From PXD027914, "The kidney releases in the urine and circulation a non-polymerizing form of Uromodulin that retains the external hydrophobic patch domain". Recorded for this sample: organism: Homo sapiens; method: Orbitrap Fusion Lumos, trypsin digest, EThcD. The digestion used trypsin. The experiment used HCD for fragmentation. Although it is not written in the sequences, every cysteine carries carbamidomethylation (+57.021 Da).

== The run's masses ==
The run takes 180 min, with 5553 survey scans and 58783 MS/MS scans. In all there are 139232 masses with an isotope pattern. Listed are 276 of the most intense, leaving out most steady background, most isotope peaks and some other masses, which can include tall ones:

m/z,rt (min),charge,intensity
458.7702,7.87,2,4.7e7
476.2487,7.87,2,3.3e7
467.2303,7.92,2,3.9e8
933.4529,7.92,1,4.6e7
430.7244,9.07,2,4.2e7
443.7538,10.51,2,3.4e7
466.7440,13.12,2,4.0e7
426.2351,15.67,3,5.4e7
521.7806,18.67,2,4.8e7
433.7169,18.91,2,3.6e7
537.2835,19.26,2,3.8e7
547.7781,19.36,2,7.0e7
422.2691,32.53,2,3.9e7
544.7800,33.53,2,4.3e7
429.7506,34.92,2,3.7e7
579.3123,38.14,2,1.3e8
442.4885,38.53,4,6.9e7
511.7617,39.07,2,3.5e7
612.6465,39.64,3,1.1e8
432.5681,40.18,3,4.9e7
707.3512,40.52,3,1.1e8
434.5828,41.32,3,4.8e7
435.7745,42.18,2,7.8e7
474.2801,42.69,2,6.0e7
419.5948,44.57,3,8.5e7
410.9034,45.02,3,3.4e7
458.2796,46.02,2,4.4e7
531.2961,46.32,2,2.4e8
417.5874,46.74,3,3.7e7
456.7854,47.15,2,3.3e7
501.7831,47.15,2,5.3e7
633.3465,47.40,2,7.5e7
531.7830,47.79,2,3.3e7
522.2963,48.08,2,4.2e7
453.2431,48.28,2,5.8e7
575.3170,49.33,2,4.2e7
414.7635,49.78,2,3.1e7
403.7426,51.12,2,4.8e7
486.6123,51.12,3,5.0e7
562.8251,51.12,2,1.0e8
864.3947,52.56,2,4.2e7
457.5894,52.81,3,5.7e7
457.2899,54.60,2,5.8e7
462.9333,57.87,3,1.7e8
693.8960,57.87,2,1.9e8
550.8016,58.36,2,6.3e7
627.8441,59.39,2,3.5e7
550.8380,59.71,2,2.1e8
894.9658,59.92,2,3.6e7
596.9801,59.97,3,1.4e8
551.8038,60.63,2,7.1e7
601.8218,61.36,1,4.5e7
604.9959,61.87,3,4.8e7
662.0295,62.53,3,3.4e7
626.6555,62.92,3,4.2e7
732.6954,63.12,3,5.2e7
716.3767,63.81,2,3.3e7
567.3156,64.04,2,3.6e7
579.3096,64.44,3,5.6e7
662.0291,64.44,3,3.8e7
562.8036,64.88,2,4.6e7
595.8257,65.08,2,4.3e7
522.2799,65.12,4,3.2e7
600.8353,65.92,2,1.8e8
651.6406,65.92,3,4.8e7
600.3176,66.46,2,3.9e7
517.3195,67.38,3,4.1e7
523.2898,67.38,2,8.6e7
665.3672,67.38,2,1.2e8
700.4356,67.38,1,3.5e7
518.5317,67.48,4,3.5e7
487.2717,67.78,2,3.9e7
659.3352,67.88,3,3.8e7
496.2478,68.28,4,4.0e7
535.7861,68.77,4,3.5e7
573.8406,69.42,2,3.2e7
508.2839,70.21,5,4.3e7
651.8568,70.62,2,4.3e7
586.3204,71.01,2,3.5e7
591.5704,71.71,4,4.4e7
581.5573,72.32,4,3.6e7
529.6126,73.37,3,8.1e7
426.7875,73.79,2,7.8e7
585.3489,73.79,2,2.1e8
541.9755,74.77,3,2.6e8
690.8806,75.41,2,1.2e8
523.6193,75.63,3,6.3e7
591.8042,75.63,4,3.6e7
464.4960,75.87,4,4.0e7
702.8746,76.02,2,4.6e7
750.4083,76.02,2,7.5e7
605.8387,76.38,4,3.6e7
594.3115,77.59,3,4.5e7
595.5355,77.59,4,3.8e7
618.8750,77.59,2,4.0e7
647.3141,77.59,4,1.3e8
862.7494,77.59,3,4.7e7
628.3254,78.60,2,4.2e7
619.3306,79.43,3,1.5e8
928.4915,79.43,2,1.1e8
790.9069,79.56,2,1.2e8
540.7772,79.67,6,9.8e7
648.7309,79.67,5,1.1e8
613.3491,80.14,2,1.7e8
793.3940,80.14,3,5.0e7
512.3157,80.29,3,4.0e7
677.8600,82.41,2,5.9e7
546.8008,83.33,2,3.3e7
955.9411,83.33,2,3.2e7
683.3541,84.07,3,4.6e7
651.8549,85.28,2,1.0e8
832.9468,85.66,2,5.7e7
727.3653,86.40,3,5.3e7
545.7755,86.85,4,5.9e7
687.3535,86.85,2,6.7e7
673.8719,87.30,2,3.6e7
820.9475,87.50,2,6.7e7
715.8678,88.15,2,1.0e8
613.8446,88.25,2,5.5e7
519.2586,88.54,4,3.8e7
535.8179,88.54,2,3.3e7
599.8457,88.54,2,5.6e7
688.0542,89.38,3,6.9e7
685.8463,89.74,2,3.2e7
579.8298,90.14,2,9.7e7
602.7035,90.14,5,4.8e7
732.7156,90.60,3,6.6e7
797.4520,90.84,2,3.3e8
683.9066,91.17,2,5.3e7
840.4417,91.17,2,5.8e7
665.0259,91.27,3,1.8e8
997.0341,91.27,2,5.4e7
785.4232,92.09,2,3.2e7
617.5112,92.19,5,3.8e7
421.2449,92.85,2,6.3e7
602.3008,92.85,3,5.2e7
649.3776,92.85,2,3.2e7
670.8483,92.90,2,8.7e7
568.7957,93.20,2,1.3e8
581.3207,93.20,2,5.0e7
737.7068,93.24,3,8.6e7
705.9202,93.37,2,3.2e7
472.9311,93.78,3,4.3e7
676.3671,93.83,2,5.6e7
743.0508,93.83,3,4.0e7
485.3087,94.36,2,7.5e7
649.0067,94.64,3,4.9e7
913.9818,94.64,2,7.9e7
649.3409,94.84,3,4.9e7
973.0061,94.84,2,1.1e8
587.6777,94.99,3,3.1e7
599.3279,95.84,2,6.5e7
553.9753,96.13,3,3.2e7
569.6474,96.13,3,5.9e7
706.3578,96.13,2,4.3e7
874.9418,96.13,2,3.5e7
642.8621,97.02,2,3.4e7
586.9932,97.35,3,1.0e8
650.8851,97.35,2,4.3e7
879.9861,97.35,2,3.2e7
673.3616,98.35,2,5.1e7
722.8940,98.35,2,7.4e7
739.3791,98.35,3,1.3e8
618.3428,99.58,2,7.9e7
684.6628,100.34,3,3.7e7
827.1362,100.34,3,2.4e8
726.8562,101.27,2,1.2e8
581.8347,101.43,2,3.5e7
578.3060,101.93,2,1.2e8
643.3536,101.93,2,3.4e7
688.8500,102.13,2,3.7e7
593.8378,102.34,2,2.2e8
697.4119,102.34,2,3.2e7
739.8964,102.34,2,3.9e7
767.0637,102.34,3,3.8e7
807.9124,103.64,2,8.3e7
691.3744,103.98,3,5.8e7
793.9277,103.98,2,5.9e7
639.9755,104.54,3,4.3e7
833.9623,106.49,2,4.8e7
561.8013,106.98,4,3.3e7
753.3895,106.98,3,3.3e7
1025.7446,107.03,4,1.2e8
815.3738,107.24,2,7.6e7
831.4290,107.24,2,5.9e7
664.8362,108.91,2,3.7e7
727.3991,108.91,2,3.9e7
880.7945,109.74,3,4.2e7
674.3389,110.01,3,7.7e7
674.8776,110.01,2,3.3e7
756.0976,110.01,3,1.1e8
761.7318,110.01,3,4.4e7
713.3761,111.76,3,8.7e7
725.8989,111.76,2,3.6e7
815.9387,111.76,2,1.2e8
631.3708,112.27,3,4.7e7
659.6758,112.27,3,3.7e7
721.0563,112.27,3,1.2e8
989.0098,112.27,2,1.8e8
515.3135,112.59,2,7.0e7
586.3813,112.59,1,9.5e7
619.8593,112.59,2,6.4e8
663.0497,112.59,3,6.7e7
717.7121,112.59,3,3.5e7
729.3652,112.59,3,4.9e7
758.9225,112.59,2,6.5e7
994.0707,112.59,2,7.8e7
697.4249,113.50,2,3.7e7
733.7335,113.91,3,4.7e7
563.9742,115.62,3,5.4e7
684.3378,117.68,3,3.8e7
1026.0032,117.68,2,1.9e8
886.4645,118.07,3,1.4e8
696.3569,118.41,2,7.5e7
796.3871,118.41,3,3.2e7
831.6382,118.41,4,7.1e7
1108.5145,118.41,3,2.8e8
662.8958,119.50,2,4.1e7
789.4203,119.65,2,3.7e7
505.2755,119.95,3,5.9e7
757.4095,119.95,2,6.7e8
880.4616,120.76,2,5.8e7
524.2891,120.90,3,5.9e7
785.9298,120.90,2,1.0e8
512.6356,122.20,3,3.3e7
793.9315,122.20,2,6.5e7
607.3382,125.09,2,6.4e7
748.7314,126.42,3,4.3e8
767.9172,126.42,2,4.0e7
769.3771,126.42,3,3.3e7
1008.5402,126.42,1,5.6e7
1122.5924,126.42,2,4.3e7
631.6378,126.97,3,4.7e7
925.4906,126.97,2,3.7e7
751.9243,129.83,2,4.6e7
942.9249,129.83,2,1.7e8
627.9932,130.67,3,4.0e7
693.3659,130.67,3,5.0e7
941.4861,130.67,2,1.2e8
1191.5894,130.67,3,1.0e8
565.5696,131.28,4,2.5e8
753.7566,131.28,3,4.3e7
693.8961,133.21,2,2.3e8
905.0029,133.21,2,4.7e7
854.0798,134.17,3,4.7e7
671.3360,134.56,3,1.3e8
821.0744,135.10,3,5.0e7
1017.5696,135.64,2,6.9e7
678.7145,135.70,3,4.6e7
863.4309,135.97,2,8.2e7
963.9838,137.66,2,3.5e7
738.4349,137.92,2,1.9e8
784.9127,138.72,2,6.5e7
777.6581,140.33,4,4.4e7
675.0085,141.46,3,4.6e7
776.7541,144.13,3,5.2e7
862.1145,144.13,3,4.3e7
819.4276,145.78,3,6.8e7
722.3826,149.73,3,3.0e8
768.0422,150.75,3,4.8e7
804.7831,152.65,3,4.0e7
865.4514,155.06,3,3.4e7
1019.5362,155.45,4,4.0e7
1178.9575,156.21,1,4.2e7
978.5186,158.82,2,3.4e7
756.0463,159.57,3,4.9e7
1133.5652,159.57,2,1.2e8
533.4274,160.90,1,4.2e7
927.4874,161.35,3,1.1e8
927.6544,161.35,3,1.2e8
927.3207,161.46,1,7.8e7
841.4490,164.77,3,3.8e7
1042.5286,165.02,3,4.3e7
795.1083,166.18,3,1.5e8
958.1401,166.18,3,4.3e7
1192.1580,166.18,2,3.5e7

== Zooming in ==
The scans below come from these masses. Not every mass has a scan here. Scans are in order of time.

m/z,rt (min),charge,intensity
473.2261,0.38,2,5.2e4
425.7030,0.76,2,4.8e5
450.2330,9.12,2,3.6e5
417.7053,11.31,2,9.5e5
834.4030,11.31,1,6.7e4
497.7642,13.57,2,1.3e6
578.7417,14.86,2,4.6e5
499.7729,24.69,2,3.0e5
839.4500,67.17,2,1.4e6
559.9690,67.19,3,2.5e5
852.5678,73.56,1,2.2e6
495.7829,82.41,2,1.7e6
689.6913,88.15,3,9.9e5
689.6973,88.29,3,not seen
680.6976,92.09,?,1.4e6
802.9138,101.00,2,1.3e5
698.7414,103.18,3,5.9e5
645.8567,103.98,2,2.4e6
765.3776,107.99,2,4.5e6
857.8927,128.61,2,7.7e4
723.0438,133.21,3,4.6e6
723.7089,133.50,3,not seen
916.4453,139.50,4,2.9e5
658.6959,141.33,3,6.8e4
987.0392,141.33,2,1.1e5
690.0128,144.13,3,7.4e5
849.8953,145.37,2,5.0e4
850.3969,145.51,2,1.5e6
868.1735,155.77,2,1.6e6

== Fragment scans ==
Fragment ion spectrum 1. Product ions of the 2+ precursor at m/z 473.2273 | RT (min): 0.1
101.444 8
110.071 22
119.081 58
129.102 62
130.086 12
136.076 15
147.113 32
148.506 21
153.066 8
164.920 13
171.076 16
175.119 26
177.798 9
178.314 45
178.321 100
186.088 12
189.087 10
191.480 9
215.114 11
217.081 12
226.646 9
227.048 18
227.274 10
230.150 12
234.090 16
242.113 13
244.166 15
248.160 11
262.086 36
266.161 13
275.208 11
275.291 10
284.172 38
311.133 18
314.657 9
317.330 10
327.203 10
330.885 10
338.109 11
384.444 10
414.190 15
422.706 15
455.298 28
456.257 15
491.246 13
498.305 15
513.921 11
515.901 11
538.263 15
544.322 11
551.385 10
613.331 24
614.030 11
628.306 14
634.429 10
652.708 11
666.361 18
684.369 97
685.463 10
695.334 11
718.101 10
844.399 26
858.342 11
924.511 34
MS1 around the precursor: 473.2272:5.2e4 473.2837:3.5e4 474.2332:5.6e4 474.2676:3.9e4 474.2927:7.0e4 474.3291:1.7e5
Peptide candidates:
1. TCADTLHK | confident
Labelled peaks: 684.369 = y6+, 129.102 = y1-H2O+, 284.172 = y2+, 262.086 = b2+, 147.113 = y1+, 844.399 = y7+, 613.331 = y5+, 110.071 = imm H, 666.361 = y6-H2O+, 234.090 = a2+, 422.706 = y7++, 414.190 = y7-NH3++, 498.305 = y4+, 266.161 = y2-H2O+, 130.086 = y1-NH3+

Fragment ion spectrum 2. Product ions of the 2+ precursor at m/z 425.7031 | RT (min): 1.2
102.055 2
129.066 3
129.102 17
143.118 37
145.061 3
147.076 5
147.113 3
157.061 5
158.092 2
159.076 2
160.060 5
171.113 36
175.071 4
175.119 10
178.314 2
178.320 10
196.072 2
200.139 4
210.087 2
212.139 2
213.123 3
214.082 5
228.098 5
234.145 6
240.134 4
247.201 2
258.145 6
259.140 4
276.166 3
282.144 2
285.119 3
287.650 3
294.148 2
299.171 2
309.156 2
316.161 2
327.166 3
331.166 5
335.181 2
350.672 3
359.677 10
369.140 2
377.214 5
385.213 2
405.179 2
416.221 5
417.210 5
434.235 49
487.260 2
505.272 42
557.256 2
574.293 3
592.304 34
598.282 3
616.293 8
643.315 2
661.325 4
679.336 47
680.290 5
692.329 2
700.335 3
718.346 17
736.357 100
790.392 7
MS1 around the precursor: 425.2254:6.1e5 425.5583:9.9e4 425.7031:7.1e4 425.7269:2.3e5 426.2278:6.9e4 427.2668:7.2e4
Peptide candidates:
1. GGGSSSGSVR | leaning
2. GIEEQM[Oxidation]K | doubtful
Labelled peaks for the first candidate: 736.357 = y8+, 679.336 = y7+, 505.272 = y5+, 592.304 = y6+, 718.346 = y8-H2O+, 359.677 = y8-H2O++, 175.119 = y1+, 331.166 = y7-H2O++, 147.076 = internal SS-CO, 157.061 = internal SS-H2O, 661.325 = y7-H2O+, 175.071 = internal SS, 287.650 = y6-H2O++, 574.293 = y6-H2O+, 145.061 = internal GS, 158.092 = y1-NH3+, 487.260 = y5-H2O+

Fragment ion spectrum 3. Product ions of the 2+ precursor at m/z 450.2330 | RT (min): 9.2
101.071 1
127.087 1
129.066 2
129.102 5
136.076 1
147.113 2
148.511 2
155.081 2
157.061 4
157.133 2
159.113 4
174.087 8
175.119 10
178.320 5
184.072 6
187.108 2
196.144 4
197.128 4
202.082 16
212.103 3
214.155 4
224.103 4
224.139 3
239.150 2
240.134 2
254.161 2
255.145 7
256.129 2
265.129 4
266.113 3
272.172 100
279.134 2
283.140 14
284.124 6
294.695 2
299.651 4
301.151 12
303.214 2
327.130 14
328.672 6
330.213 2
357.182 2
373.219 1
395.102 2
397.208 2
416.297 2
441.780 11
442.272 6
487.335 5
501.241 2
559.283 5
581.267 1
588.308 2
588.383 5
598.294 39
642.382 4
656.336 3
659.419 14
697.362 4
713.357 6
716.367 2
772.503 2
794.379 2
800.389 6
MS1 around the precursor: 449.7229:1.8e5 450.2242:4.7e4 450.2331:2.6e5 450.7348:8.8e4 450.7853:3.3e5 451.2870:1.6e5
Peptide candidates:
1. VSGPGETPR | confident
Labelled peaks: 272.172 = y2+, 175.119 = y1+, 255.145 = y2-NH3+, 800.389 = y8+, 328.672 = y6++, 284.124 = internal PGE, 713.357 = y7+, 559.283 = y5+, 159.113 = a2+, 266.113 = internal PGE-H2O, 212.103 = internal GPG, 656.336 = y6+, 254.161 = y2-H2O+, 357.182 = y7++, 187.108 = b2+, 373.219 = y3+
Likely interfering peptide: QLATAIKR/2 at m/z 450.79, with 303.214 = y2+, 416.297 = y3+, 487.335 = y4+, 588.383 = y5+, 659.419 = y6+, 772.503 = y7+

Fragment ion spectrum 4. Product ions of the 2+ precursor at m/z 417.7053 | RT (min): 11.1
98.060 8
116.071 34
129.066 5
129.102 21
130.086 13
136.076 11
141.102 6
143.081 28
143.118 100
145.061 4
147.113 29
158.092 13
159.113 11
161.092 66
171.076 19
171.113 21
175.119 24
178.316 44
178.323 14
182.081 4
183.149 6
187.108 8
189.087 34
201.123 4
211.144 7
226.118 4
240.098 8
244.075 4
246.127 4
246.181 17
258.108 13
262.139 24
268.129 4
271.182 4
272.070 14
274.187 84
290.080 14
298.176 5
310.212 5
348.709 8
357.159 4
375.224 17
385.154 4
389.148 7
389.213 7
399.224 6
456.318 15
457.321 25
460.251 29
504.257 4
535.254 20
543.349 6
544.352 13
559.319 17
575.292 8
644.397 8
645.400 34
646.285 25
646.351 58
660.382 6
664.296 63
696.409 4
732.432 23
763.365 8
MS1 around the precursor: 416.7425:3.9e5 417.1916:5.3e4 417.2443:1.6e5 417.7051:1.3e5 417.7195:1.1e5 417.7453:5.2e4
Peptide candidates:
1. AVECLDK | confident
Labelled peaks: 143.118 = a2+, 664.296 = y5+, 147.113 = y1+, 646.285 = y5-H2O+, 262.139 = y2+, 129.102 = y1-H2O+, 171.113 = b2+, 535.254 = y4+, 375.224 = y3+, 130.086 = y1-NH3+, 763.365 = y6+, 389.148 = internal VEC, 268.129 = y4++

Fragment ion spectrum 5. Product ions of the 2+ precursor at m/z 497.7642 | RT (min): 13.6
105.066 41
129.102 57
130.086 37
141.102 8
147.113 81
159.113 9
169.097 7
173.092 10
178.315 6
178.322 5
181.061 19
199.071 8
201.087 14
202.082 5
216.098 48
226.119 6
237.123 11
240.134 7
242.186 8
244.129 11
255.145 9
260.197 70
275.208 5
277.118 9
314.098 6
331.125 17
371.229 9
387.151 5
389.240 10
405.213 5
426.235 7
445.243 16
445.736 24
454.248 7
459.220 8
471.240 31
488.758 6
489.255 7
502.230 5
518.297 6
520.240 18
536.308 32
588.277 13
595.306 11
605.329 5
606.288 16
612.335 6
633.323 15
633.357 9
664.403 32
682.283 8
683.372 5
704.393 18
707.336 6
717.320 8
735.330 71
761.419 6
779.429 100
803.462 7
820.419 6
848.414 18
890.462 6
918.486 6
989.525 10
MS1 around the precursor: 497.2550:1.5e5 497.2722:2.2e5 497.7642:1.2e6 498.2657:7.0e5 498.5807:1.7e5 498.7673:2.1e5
Peptide candidates:
1. SQDKFEIK | confident
Labelled peaks: 779.429 = y6+, 147.113 = y1+, 735.330 = b6+, 260.197 = y2+, 129.102 = y1-H2O+, 216.098 = b2+, 130.086 = y1-NH3+, 536.308 = y4+, 664.403 = y5+, 445.736 = y7-NH3++, 848.414 = b7+, 520.240 = internal DKFE, 331.125 = b3+, 445.243 = y7-H2O++, 606.288 = b5+, 588.277 = b5-H2O+, 244.129 = internal DK, 389.240 = y3+, 277.118 = internal FE, 371.229 = y3-H2O+, 199.071 = b2-NH3+, 717.320 = b6-H2O+, 242.186 = y2-H2O+, 459.220 = b4+, 489.255 = parent-NH3++, 454.248 = y7++, 314.098 = b3-NH3+, 890.462 = y7-NH3+, 488.758 = parent-H2O++, 707.336 = a6+, 761.419 = y6-H2O+, 820.419 = a7+, 518.297 = y4-H2O+, 405.213 = internal KFE

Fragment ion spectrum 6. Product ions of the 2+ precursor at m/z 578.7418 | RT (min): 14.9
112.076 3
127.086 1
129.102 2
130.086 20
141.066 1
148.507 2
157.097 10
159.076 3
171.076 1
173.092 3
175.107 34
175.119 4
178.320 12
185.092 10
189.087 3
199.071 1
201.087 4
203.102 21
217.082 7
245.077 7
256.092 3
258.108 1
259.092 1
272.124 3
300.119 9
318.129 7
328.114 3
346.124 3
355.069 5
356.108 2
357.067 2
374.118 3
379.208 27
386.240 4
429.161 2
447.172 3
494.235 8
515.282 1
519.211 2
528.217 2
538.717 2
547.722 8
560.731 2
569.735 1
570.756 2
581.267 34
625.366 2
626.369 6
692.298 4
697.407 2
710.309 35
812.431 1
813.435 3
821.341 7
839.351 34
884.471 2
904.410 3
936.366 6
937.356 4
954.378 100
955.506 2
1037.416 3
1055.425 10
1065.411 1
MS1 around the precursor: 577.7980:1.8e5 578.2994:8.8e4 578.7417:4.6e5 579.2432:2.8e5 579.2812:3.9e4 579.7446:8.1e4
Peptide candidates:
1. TTDEESDGFR | confident
Labelled peaks: 954.378 = y8+, 710.309 = y6+, 839.351 = y7+, 175.107 = a2+, 581.267 = y5+, 379.208 = y3+, 203.102 = b2+, 1055.425 = y9+, 185.092 = b2-H2O+, 300.119 = b3-H2O+, 494.235 = y4+, 821.341 = y7-H2O+, 318.129 = b3+, 245.077 = internal DE, 217.082 = internal TD, 936.366 = y8-H2O+, 692.298 = y6-H2O+, 937.356 = y8-NH3+, 175.119 = y1+, 447.172 = b4+, 1037.416 = y9-H2O+, 189.087 = internal TD-CO, 346.124 = internal TDE, 374.118 = internal DEE, 328.114 = internal TDE-H2O, 528.217 = y9++, 429.161 = b4-H2O+, 519.211 = y9-H2O++, 356.108 = internal DEE-H2O, 259.092 = internal EE, 569.735 = parent-H2O++, 199.071 = internal TD-H2O

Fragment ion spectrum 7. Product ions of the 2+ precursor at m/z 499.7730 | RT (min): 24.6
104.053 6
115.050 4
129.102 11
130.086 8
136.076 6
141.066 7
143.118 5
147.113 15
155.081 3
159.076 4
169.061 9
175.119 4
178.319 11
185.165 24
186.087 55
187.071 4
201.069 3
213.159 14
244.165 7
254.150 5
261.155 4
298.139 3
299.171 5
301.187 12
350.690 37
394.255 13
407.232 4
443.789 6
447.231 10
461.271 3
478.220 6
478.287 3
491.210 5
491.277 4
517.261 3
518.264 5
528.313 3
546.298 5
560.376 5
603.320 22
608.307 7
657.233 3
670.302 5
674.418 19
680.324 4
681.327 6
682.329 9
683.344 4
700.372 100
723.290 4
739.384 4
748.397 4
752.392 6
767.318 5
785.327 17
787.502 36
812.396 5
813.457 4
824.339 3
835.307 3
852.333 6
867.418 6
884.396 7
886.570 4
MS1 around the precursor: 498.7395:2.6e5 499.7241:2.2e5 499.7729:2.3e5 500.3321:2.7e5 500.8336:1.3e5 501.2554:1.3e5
Peptide candidates:
1. ANLPGVANSR | confident
Labelled peaks: 700.372 = y7+, 186.087 = b2+, 350.690 = y7++, 603.320 = y6+, 447.231 = y4+, 169.061 = b2-NH3+, 299.171 = b3+, 546.298 = y5+, 254.150 = internal PGV, 407.232 = y8++, 175.119 = y1+, 813.457 = y8+, 683.344 = y7-NH3+, 155.081 = internal PG

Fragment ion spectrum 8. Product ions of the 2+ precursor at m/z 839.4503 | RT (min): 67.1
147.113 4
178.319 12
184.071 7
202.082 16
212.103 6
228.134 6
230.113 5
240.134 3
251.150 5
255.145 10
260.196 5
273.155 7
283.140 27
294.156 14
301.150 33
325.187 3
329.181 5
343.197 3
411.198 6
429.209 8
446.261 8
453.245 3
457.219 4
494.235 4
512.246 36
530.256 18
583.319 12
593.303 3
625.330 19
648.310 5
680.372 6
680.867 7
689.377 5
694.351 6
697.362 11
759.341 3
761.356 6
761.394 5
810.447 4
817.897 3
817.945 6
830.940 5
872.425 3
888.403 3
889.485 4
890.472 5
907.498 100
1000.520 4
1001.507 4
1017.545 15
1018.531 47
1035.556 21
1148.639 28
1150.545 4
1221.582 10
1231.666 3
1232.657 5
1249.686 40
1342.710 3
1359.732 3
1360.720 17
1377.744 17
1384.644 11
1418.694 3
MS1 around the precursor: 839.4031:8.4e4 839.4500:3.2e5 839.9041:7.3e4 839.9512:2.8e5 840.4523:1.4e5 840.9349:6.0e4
Peptide candidates:
1. [Carbamyl]-GTVQTIQPLNHGELK | fairly confident
Labelled peaks: 907.498 = y8+, 1018.531 = y9-NH3+, 1249.686 = y11+, 512.246 = b5-H2O+, 301.150 = b3+, 1148.639 = y10+, 283.140 = b3-H2O+, 1035.556 = y9+, 625.330 = b6-H2O+, 530.256 = b5+, 1360.720 = y12-NH3+, 1377.744 = y12+, 202.082 = b2+, 1017.545 = y9-H2O+, 583.319 = y5+, 697.362 = y6+, 429.209 = b4+, 446.261 = y4+, 273.155 = a3+, 184.071 = b2-H2O+, 680.867 = y12-NH3++, 228.134 = internal VQ, 411.198 = b4-H2O+, 680.372 = y12-H2O++, 212.103 = internal QT-H2O, 230.113 = internal QT, 890.472 = y8-NH3+, 648.310 = internal PLNHGE, 260.196 = y2+, 689.377 = y12++, 830.940 = parent-NH3++, 329.181 = internal TVQ, 147.113 = y1+, 810.447 = y7+, 889.485 = y8-H2O+, 343.197 = internal QTI, 453.245 = internal QPLN, 1359.732 = y12-H2O+, 1231.666 = y11-H2O+, 1418.694 = b13+, 325.187 = internal PLN

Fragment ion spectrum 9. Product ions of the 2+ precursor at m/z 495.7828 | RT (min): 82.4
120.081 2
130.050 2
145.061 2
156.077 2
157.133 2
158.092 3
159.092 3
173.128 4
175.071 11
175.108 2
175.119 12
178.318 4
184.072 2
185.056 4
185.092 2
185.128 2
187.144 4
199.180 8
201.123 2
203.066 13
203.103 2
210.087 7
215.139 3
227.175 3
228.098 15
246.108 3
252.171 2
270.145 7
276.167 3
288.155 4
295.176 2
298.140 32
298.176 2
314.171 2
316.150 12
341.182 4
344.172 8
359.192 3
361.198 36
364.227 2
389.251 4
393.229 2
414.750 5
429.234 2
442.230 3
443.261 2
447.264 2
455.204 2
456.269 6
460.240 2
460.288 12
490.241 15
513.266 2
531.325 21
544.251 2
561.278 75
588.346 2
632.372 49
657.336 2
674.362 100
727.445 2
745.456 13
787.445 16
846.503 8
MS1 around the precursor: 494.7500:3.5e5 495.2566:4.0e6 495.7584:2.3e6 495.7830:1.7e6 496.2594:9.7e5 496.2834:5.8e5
Peptide candidates:
1. [Carbamyl]-TTLTAALTR | fairly confident
Labelled peaks: 632.372 = y6+, 531.325 = y5+, 228.098 = b2-H2O+, 745.456 = y7+, 460.288 = y4+, 175.119 = y1+, 846.503 = y8+, 414.750 = y8-H2O++, 389.251 = y3+, 341.182 = b3-H2O+, 276.167 = y2+, 246.108 = b2+, 158.092 = y1-NH3+, 359.192 = b3+, 442.230 = b4-H2O+, 145.061 = b1+, 727.445 = y7-H2O+, 364.227 = y7-H2O++, 513.266 = b5-H2O+, 443.261 = y4-NH3+, 460.240 = b4+

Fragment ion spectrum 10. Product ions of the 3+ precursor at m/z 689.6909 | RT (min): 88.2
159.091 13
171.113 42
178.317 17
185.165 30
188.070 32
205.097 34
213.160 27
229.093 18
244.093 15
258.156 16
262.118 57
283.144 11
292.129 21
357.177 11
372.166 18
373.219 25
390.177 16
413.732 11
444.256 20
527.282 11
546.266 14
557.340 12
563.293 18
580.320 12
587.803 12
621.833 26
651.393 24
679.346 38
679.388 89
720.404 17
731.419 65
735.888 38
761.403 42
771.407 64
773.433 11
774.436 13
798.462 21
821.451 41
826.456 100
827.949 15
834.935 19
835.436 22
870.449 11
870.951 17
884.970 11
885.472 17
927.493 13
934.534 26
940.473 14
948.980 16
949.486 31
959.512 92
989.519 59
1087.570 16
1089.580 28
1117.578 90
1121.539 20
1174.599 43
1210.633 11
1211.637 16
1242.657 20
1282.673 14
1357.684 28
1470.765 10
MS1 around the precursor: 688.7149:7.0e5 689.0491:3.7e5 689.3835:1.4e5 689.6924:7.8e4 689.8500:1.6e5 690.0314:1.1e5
Peptide candidates:
1. AVNNFPISHQPMPAQFIR | fairly confident
Labelled peaks: 959.512 = y8+, 731.419 = y6+, 761.403 = y13++, 171.113 = b2+, 949.486 = y16++ isotope, 835.436 = y14++ isotope, 834.935 = y14++, 563.293 = internal PISHQ, 948.980 = y16++, 1087.570 = y9+, 546.266 = b5+, 940.473 = y16-NH3++
Likely interfering peptide: AVENLALDGGGHLTYLAPTR/3 at m/z 690.03, with 373.219 = y3+, 444.256 = y4+, 527.282 = b5+, 557.340 = y5+, 720.404 = y6+, 821.451 = y7+, 934.534 = y8+, 1242.657 = y12+, 1357.684 = y13+, 1470.765 = y14+

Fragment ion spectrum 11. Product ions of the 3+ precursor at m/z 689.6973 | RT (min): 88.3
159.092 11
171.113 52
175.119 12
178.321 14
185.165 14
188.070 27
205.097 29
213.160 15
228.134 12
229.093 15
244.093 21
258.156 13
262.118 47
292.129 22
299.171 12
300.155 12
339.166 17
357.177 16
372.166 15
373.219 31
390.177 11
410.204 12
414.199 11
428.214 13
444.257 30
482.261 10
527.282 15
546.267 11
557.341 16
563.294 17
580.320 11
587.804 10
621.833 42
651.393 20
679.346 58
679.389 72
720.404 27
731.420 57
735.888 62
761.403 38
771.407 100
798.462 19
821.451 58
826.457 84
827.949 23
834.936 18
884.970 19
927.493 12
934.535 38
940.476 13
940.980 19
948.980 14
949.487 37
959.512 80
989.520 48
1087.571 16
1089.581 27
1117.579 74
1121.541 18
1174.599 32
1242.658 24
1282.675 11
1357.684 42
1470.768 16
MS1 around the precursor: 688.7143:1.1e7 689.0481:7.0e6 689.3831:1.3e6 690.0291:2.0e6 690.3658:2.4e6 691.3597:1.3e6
The same precursor as scan 10 and at about the same time. The peaks in common include that scan's b2+, b5+, y6+, y8+, y9+, y13++, y14++ and y16++.
Peptide candidates:
1. AVNNFPISHQPMPAQFIR | fairly confident
Labelled peaks: 959.512 = y8+, 731.420 = y6+, 171.113 = b2+, 761.403 = y13++, 834.936 = y14++, 563.294 = internal PISHQ, 1087.571 = y9+, 948.980 = y16++, 175.119 = y1+, 546.267 = b5+

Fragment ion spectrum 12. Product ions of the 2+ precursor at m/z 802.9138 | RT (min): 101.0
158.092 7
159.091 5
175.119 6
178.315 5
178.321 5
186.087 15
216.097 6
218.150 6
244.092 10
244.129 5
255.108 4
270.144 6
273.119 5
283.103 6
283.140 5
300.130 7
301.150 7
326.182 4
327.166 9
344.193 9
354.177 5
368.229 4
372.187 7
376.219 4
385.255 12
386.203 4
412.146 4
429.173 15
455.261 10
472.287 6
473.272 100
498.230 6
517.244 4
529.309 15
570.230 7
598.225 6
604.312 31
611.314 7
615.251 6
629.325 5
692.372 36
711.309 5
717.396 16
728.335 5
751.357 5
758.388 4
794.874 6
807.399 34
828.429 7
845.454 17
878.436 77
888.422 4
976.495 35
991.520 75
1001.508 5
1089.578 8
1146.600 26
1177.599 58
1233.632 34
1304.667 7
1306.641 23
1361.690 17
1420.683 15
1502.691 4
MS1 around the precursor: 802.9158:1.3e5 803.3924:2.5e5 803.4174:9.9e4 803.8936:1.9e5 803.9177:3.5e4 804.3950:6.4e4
Peptide candidates:
1. SGVGASGLMQLMPGTAK | confident
Labelled peaks: 473.272 = y5+, 976.495 = y9+, 1233.632 = y12+, 604.312 = y6+, 1146.600 = y11+, 845.454 = y8+, 1361.690 = y14+, 717.396 = y7+, 455.261 = y5-H2O+, 327.166 = internal PGTA, 344.193 = a5+, 1089.578 = y10+, 372.187 = b5+, 1304.667 = y13+, 828.429 = y8-NH3+, 611.314 = b8-H2O+, 301.150 = b4+, 498.230 = b7-H2O+, 218.150 = y2+, 216.097 = internal GAS, 354.177 = b5-H2O+, 629.325 = b8+, 283.140 = b4-H2O+, 1001.508 = b11+, 273.119 = internal GASG, 244.129 = b3+, 888.422 = b10+, 376.219 = y4+

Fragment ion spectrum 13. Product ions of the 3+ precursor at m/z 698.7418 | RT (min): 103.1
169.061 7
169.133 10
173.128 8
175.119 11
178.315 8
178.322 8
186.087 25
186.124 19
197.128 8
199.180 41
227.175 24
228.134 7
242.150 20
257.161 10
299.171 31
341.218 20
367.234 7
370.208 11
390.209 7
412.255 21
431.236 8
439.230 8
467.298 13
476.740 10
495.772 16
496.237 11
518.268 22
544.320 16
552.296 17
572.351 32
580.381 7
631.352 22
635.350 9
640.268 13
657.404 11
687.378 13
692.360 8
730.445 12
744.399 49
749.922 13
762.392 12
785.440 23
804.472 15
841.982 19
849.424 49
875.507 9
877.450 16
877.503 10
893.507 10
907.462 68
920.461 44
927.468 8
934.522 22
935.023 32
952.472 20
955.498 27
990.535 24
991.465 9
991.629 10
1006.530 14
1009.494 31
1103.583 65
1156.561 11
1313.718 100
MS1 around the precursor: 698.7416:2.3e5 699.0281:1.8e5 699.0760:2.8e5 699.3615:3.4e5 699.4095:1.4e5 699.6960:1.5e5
Peptide candidates:
1. ILNALAGKPLPVYGDGLQVR | confident
Labelled peaks: 1313.718 = y12+, 907.462 = y8+, 1103.583 = y10+, 744.399 = y7+, 199.180 = a2+, 935.023 = y18++ isotope, 572.351 = y5+, 299.171 = internal LNA, 186.087 = internal NA, 227.175 = b2+, 785.440 = y15++, 934.522 = y18++, 412.255 = b4+, 242.150 = internal LQ, 341.218 = b3+, 841.982 = y16++, 186.124 = internal GK, 552.296 = y10++, 1006.530 = y9+, 749.922 = y14++, 687.378 = y6+, 370.208 = internal NALA, 175.119 = y1+, 169.133 = internal PV-CO, 991.629 = b10+, 257.161 = y2-NH3+, 877.503 = y17++, 197.128 = internal PV, 228.134 = internal LN

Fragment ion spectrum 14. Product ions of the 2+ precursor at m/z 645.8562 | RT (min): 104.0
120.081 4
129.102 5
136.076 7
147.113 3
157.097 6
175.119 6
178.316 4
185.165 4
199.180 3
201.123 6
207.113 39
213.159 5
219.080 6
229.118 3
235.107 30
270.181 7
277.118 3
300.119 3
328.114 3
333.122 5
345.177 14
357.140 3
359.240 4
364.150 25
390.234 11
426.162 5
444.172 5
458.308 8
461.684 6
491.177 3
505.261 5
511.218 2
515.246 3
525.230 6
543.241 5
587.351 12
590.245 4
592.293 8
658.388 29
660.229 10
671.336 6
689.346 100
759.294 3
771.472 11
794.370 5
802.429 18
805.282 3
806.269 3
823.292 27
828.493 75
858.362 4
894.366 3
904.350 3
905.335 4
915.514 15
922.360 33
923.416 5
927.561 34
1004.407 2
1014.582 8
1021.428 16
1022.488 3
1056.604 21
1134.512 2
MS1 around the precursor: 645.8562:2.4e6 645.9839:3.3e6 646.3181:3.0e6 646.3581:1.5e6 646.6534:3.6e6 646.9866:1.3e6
Peptide candidates:
1. SFEVGLAEVAIR | confident
Labelled peaks: 828.493 = y8+, 207.113 = a2+, 927.561 = y9+, 235.107 = b2+, 658.388 = y6+, 364.150 = b3+, 1056.604 = y10+, 587.351 = y5+, 771.472 = y7+, 458.308 = y4+, 270.181 = internal VGL, 157.097 = internal VG, 175.119 = y1+, 201.123 = internal EV-CO, 129.102 = internal VG-CO, 120.081 = imm F, 359.240 = y3+, 277.118 = internal FE, 229.118 = internal EV
Likely interfering peptide: M[Oxidation]ANPDDYVVLIPSDGSVK/3 at m/z 645.98, with 147.113 = y1+, 219.080 = b2+, 333.122 = b3+, 390.234 = y4+, 505.261 = y5+, 592.293 = y6+, 660.229 = b6+, 689.346 = y7+, 802.429 = y8+, 823.292 = b7+, 915.514 = y9+, 922.360 = b8+, 1014.582 = y10+, 1021.428 = b9+, 1134.512 = b10+

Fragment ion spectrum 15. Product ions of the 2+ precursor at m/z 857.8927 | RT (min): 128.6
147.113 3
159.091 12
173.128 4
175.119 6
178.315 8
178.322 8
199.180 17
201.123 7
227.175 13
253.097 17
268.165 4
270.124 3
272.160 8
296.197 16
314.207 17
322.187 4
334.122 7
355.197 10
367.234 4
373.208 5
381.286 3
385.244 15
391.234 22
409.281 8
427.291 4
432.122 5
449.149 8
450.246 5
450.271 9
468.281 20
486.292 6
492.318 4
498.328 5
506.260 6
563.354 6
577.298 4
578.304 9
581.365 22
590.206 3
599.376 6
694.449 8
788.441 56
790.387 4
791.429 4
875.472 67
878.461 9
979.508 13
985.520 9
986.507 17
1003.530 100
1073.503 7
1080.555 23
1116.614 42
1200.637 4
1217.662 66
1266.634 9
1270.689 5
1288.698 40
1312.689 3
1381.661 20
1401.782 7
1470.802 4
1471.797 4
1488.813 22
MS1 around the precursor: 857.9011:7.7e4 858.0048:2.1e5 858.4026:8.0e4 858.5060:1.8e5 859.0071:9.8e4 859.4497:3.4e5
Peptide candidates:
1. WM[Oxidation]DWTTSTLADPFK | confident
Labelled peaks: 1080.555 = y10+, 391.234 = y3+, 1381.661 = y12+, 979.508 = y9+, 159.091 = imm W, 878.461 = y8+, 1266.634 = y11+, 449.149 = b3+, 334.122 = b2+, 506.260 = y4+, 791.429 = y7+, 577.298 = y5+, 147.113 = y1+, 270.124 = b2-CH4SO+
Likely interfering peptide: IISLATIQSPLGAQFR/2 at m/z 858.00, with 175.119 = y1+, 227.175 = b2+, 314.207 = b3+, 322.187 = y2+, 427.291 = b4+, 450.246 = y3+, 498.328 = b5+, 578.304 = y5+, 599.376 = b6+, 788.441 = y7+, 875.472 = y8+, 1003.530 = y9+, 1116.614 = y10+, 1217.662 = y11+, 1288.698 = y12+, 1401.782 = y13+, 1488.813 = y14+

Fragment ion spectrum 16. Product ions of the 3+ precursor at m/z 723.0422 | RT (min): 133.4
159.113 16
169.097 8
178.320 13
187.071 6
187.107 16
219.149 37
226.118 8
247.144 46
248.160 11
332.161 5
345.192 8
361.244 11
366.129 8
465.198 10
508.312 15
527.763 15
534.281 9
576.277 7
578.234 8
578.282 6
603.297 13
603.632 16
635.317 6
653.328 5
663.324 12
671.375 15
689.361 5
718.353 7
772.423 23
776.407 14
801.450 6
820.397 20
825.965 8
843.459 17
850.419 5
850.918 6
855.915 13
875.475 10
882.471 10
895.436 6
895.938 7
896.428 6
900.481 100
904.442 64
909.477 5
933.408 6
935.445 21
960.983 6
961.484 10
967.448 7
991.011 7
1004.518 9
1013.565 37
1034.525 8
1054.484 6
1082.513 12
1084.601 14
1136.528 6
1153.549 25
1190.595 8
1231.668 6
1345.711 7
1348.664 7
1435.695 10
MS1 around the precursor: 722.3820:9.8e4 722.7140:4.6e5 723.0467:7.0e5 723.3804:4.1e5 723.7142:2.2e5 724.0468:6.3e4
Peptide candidates:
1. FVIPAGFSGTWEVLEACRK | confident
Labelled peaks: 904.442 = y16++, 247.144 = b2+, 219.149 = a2+, 820.397 = y14++, 603.632 = y16+++ isotope, 776.407 = y6+, 855.915 = y15++, 603.297 = y16+++, 663.324 = y5+, 875.475 = y7+, 1435.695 = y12+, 961.484 = y17++ isotope, 534.281 = y4+, 1004.518 = y8+, 1190.595 = y9+, 226.118 = internal PAG, 1348.664 = y11+, 895.938 = y16-H2O++ isotope, 718.353 = y12++, 960.983 = y17++, 895.436 = y16-H2O++
Likely interfering peptide: VSYDIDKNFAIGATYFLTK/3 at m/z 722.71, with 187.107 = b2+, 248.160 = y2+, 361.244 = y3+, 465.198 = b4+, 508.312 = y4+, 578.282 = b5+, 671.375 = y5+, 772.423 = y6+, 843.459 = y7+, 900.481 = y8+, 935.445 = b8+, 1013.565 = y9+, 1082.513 = b9+, 1084.601 = y10+, 1153.549 = b10+, 1231.668 = y11+, 1345.711 = y12+

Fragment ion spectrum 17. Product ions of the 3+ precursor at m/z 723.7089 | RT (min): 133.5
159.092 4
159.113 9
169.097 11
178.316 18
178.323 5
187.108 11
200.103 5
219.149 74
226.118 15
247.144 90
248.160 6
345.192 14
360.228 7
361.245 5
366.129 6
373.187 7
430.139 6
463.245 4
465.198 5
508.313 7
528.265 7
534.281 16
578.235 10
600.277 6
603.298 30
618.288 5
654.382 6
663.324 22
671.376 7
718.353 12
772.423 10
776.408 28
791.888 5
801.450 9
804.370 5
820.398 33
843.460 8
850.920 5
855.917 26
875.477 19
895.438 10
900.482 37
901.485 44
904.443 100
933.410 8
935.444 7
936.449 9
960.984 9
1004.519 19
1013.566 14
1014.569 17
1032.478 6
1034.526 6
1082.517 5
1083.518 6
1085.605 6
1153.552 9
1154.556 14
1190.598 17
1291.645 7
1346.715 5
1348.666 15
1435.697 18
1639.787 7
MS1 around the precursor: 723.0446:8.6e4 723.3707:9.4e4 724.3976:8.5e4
Peptide candidates:
1. FVIPAGFSGTWEVLEACRK at M+2 | confident
Labelled peaks: 904.443 = y16++, 247.144 = b2+, 219.149 = a2+, 820.398 = y14++, 603.298 = y16+++, 776.408 = y6+, 855.917 = y15++, 663.324 = y5+, 875.477 = y7+, 1004.519 = y8+, 1435.697 = y12+, 1190.598 = y9+, 534.281 = y4+, 1348.666 = y11+, 226.118 = internal PAG, 718.353 = y12++, 169.097 = internal PA, 895.438 = y16-H2O++, 960.984 = y17++, 373.187 = internal PAGF, 1291.645 = y10+, 1639.787 = y14+, 360.228 = b3+, 791.888 = y13++, 159.092 = imm W, 463.245 = y3+

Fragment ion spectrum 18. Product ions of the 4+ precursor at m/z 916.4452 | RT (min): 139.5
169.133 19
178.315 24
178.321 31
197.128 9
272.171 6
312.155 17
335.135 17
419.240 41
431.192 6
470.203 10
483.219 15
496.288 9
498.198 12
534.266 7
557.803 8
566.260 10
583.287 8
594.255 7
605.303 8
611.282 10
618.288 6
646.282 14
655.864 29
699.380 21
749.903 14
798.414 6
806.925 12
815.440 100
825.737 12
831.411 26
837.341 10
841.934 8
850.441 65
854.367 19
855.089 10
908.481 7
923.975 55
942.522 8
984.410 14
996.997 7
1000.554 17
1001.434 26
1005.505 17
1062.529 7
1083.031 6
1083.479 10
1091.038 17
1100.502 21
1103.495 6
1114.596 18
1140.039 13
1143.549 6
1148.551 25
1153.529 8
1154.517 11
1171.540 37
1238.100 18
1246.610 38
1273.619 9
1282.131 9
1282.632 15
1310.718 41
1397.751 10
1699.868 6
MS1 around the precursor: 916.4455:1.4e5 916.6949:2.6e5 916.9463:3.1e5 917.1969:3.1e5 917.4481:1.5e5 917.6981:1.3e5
Peptide candidates:
1. YGNYIGGEFVAPVDGNYFSNTSPVNGKPIADFPR | confident
Labelled peaks: 815.440 = y7+, 850.441 = y16++, 923.975 = y17++, 419.240 = y3+, 1310.718 = y12+, 1246.610 = y23++, 1171.540 = b11+, 655.864 = y12++, 831.411 = y23+++, 1001.434 = b9+, 1148.551 = y21++, 1100.502 = b10+, 699.380 = y13++, 854.367 = b8+, 169.133 = internal PV-CO, 1238.100 = y23-NH3++, 1114.596 = y10+, 312.155 = internal PVD, 1005.505 = y18++, 335.135 = b3+, 1000.554 = y9+, 1091.038 = y20++, 1282.632 = y24++ isotope, 483.219 = internal PVDGN, 984.410 = b9-NH3+, 646.282 = internal PVDGNY, 749.903 = y14++, 1140.039 = y21-NH3++, 498.198 = b4+, 806.925 = y15++, 1154.517 = b11-NH3+, 611.282 = b5+, 1397.751 = y13+, 837.341 = b8-NH3+, 1083.479 = b10-NH3+, 470.203 = a4+, 855.089 = y24+++, 197.128 = internal PV, 496.288 = internal PVNGK, 1273.619 = y24-NH3++, 1282.131 = y24++, 583.287 = a5+, 605.303 = y5+, 1153.529 = b11-H2O+, 557.803 = y10++, 841.934 = y16-NH3++, 594.255 = b5-NH3+, 534.266 = y4+, 996.997 = y18-NH3++, 1062.529 = y19++, 1699.868 = y16+, 1143.549 = a11+, 272.171 = y2+, 798.414 = y7-NH3+, 431.192 = internal ADFP

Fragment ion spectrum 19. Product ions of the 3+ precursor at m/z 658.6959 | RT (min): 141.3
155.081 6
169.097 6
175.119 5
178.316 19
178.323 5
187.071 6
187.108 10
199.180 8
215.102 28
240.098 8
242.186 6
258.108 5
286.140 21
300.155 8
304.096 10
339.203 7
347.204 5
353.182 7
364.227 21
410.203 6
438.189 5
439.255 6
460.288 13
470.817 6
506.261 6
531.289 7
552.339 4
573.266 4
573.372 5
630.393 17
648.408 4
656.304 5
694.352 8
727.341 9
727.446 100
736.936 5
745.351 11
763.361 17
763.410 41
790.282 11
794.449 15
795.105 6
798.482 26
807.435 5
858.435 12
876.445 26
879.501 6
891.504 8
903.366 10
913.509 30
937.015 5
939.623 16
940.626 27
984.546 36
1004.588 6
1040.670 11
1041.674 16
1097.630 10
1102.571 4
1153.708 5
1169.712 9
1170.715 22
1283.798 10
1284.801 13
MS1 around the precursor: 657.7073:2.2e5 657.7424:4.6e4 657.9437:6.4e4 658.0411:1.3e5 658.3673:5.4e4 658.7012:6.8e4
Peptide candidates:
1. EQLGYTALIADAPGIITAR at M+1 | confident
Labelled peaks: 727.446 = y7+, 984.546 = y10+, 913.509 = y9+, 798.482 = y8+, 876.445 = b8+, 364.227 = y7++, 763.361 = b7+, 630.393 = y6+, 460.288 = y4+, 858.435 = b8-H2O+, 745.351 = b7-H2O+, 1097.630 = y11+, 300.155 = internal IAD, 240.098 = b2-H2O+, 353.182 = b3-H2O+, 339.203 = internal APGI, 187.071 = internal AD, 155.081 = internal PG, 410.203 = b4-H2O+, 169.097 = internal AP, 347.204 = y3+, 573.372 = y5+, 175.119 = y1+, 258.108 = b2+, 573.266 = b5-H2O+

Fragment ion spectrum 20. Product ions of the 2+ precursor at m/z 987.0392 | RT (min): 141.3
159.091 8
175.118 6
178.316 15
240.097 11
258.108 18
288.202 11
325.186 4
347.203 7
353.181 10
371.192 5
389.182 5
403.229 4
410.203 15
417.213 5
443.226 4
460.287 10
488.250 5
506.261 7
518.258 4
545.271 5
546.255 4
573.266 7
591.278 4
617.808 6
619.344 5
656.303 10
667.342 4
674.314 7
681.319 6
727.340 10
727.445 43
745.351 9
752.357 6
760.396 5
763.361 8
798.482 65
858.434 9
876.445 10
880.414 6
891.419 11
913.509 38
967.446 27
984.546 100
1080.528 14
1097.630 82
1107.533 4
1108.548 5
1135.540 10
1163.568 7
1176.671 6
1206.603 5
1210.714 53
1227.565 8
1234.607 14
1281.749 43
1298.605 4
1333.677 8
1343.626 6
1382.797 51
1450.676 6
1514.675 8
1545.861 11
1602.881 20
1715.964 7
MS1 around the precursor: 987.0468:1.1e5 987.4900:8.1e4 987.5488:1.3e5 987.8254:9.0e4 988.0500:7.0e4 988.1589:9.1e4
Peptide candidates:
1. EQLGYTALIADAPGIITAR | confident
Labelled peaks: 984.546 = y10+, 1097.630 = y11+, 798.482 = y8+, 1210.714 = y12+, 1382.797 = y14+, 1281.749 = y13+, 727.445 = y7+, 913.509 = y9+, 1602.881 = y16+, 258.108 = b2+, 410.203 = b4-H2O+, 240.097 = b2-H2O+, 1545.861 = y15+, 353.181 = b3-H2O+, 876.445 = b8+, 460.287 = y4+, 745.351 = b7-H2O+, 858.434 = b8-H2O+, 763.361 = b7+, 573.266 = b5-H2O+, 674.314 = b6-H2O+, 1715.964 = y17+, 347.203 = y3+, 175.118 = y1+, 371.192 = b3+, 591.278 = b5+
Likely interfering peptide: AFADKQETPFVVIDTAM[Oxidation]ISQAYDDLR/3 at m/z 987.48, with 288.202 = y2+, 403.229 = y3+, 518.258 = y4+, 681.319 = y5+, 752.357 = y6+, 880.414 = y7+, 891.419 = b8+, 967.446 = y8+, 1080.528 = y9+, 1135.540 = b10+, 1227.565 = y10+, 1234.607 = b11+, 1298.605 = y11+, 1333.677 = b12+, 1514.675 = y13+

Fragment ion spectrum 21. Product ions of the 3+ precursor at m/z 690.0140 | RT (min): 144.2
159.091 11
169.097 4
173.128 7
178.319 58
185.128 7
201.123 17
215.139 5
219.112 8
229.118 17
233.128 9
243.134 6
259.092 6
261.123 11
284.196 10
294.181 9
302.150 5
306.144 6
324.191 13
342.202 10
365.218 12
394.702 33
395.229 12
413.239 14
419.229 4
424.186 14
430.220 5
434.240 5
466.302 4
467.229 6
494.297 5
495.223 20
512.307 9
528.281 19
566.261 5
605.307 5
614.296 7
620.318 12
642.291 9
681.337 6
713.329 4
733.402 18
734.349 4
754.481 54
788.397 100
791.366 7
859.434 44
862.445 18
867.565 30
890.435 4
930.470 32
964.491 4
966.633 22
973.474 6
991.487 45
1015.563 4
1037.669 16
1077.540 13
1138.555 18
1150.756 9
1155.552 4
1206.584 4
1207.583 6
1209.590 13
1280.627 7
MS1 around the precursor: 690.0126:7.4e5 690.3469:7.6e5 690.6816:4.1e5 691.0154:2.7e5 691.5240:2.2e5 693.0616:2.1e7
Peptide candidates:
1. KTGFWLEEFAAPYYAFK | confident
Labelled peaks: 788.397 = y6+, 991.487 = b8+, 859.434 = y7+, 394.702 = y6++, 930.470 = y8+, 495.223 = internal APYY, 528.281 = y4+, 733.402 = b6+, 1138.555 = b9+, 862.445 = b7+, 424.186 = internal PYY, 1209.590 = b10+, 1077.540 = y9+, 620.318 = b5+, 365.218 = y3+, 159.091 = imm W, 261.123 = internal PY, 233.128 = internal PY-CO, 294.181 = y2+, 642.291 = internal PYYAF, 219.112 = internal FA, 1280.627 = b11+, 243.134 = internal LE, 259.092 = internal EE, 973.474 = b8-H2O+, 306.144 = internal TGF, 1207.583 = y10+ isotope, 302.150 = b5-NH3++, 430.220 = y7++, 215.139 = internal LE-CO, 434.240 = b4+, 1206.584 = y10+, 169.097 = internal AP
Likely interfering peptide: EVLAVLPLLNAVK/2 at m/z 689.94, with 229.118 = b2+, 342.202 = b3+, 413.239 = b4+, 512.307 = b5+, 754.481 = y7+, 867.565 = y8+, 966.633 = y9+, 1037.669 = y10+, 1150.756 = y11+

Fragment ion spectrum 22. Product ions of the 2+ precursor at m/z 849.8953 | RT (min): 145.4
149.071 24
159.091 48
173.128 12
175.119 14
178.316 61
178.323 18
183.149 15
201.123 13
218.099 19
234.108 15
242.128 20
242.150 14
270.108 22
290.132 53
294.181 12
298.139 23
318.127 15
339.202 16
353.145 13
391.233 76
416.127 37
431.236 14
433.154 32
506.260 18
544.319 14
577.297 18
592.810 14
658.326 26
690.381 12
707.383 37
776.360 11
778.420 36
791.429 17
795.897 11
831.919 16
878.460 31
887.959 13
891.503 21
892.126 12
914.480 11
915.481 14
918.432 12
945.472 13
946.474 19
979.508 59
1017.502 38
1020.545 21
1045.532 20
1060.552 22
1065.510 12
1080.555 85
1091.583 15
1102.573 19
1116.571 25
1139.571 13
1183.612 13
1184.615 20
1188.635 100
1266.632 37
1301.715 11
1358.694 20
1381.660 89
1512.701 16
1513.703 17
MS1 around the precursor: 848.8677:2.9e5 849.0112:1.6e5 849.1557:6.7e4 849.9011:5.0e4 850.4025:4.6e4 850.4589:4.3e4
Relative to scan 15, the neutral mass is about 15.99 Da lighter. Shared peaks include scan 15's y4+, y5+, y7+, y8+, y9+, y10+, y11+ and y12+. Moved by the same mass: scan 15's b2+ to 318.127, b3+ to 433.154.
Peptide candidates:
1. WMDWTTSTLADPFK | confident
Labelled peaks: 1381.660 = y12+, 1080.555 = y10+, 391.233 = y3+, 979.508 = y9+, 290.132 = a2+, 159.091 = imm W, 1266.632 = y11+, 433.154 = b3+, 878.460 = y8+, 506.260 = y4+, 577.297 = y5+, 1513.703 = y13+ isotope, 791.429 = y7+, 1512.701 = y13+, 318.127 = b2+, 690.381 = y6+, 294.181 = y2+

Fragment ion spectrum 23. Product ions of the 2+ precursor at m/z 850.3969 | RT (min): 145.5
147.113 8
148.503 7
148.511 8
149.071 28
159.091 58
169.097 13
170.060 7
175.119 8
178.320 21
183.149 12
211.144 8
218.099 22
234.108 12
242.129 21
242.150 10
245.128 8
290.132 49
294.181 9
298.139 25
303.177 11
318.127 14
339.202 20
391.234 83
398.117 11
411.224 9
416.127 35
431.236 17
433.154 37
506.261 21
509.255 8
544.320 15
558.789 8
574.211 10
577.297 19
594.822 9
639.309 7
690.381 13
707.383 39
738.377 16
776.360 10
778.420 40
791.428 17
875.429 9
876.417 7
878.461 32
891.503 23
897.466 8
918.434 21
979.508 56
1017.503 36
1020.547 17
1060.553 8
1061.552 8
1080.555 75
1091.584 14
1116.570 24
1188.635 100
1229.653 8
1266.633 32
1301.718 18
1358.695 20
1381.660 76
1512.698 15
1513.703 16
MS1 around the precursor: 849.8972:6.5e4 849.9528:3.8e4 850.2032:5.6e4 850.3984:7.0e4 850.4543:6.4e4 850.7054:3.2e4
Peptide candidates:
1. WMDWTTSTLADPFK at M+1 | confident
Labelled peaks: 391.234 = y3+, 1381.660 = y12+, 1080.555 = y10+, 159.091 = imm W, 979.508 = y9+, 290.132 = a2+, 433.154 = b3+, 878.461 = y8+, 1266.633 = y11+, 506.261 = y4+, 577.297 = y5+, 791.428 = y7+, 1513.703 = y13+ isotope, 1512.698 = y13+, 318.127 = b2+, 690.381 = y6+, 294.181 = y2+, 147.113 = y1+, 245.128 = internal PF

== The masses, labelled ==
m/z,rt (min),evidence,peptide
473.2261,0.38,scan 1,TCADTLHK
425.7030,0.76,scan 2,GGGSSSGSVR (uncertain)
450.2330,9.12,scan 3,VSGPGETPR
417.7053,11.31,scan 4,AVECLDK
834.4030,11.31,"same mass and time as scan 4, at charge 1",AVECLDK
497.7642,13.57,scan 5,SQDKFEIK
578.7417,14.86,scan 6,TTDEESDGFR
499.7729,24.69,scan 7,ANLPGVANSR
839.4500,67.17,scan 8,[Carbamyl]-GTVQTIQPLNHGELK
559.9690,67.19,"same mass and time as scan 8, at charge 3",[Carbamyl]-GTVQTIQPLNHGELK
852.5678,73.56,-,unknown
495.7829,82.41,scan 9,[Carbamyl]-TTLTAALTR
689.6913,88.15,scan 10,AVNNFPISHQPMPAQFIR
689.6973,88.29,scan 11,AVNNFPISHQPMPAQFIR
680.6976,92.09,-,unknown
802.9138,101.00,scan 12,SGVGASGLMQLMPGTAK
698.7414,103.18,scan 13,ILNALAGKPLPVYGDGLQVR
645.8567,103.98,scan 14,SFEVGLAEVAIR
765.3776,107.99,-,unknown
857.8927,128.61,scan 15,WM[Oxidation]DWTTSTLADPFK
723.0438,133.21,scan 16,FVIPAGFSGTWEVLEACRK
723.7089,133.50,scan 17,FVIPAGFSGTWEVLEACRK at M+2
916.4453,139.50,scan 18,YGNYIGGEFVAPVDGNYFSNTSPVNGKPIADFPR
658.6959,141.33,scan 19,EQLGYTALIADAPGIITAR at M+1
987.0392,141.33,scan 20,EQLGYTALIADAPGIITAR
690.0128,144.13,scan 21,KTGFWLEEFAAPYYAFK
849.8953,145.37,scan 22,WMDWTTSTLADPFK
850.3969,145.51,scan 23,WMDWTTSTLADPFK at M+1
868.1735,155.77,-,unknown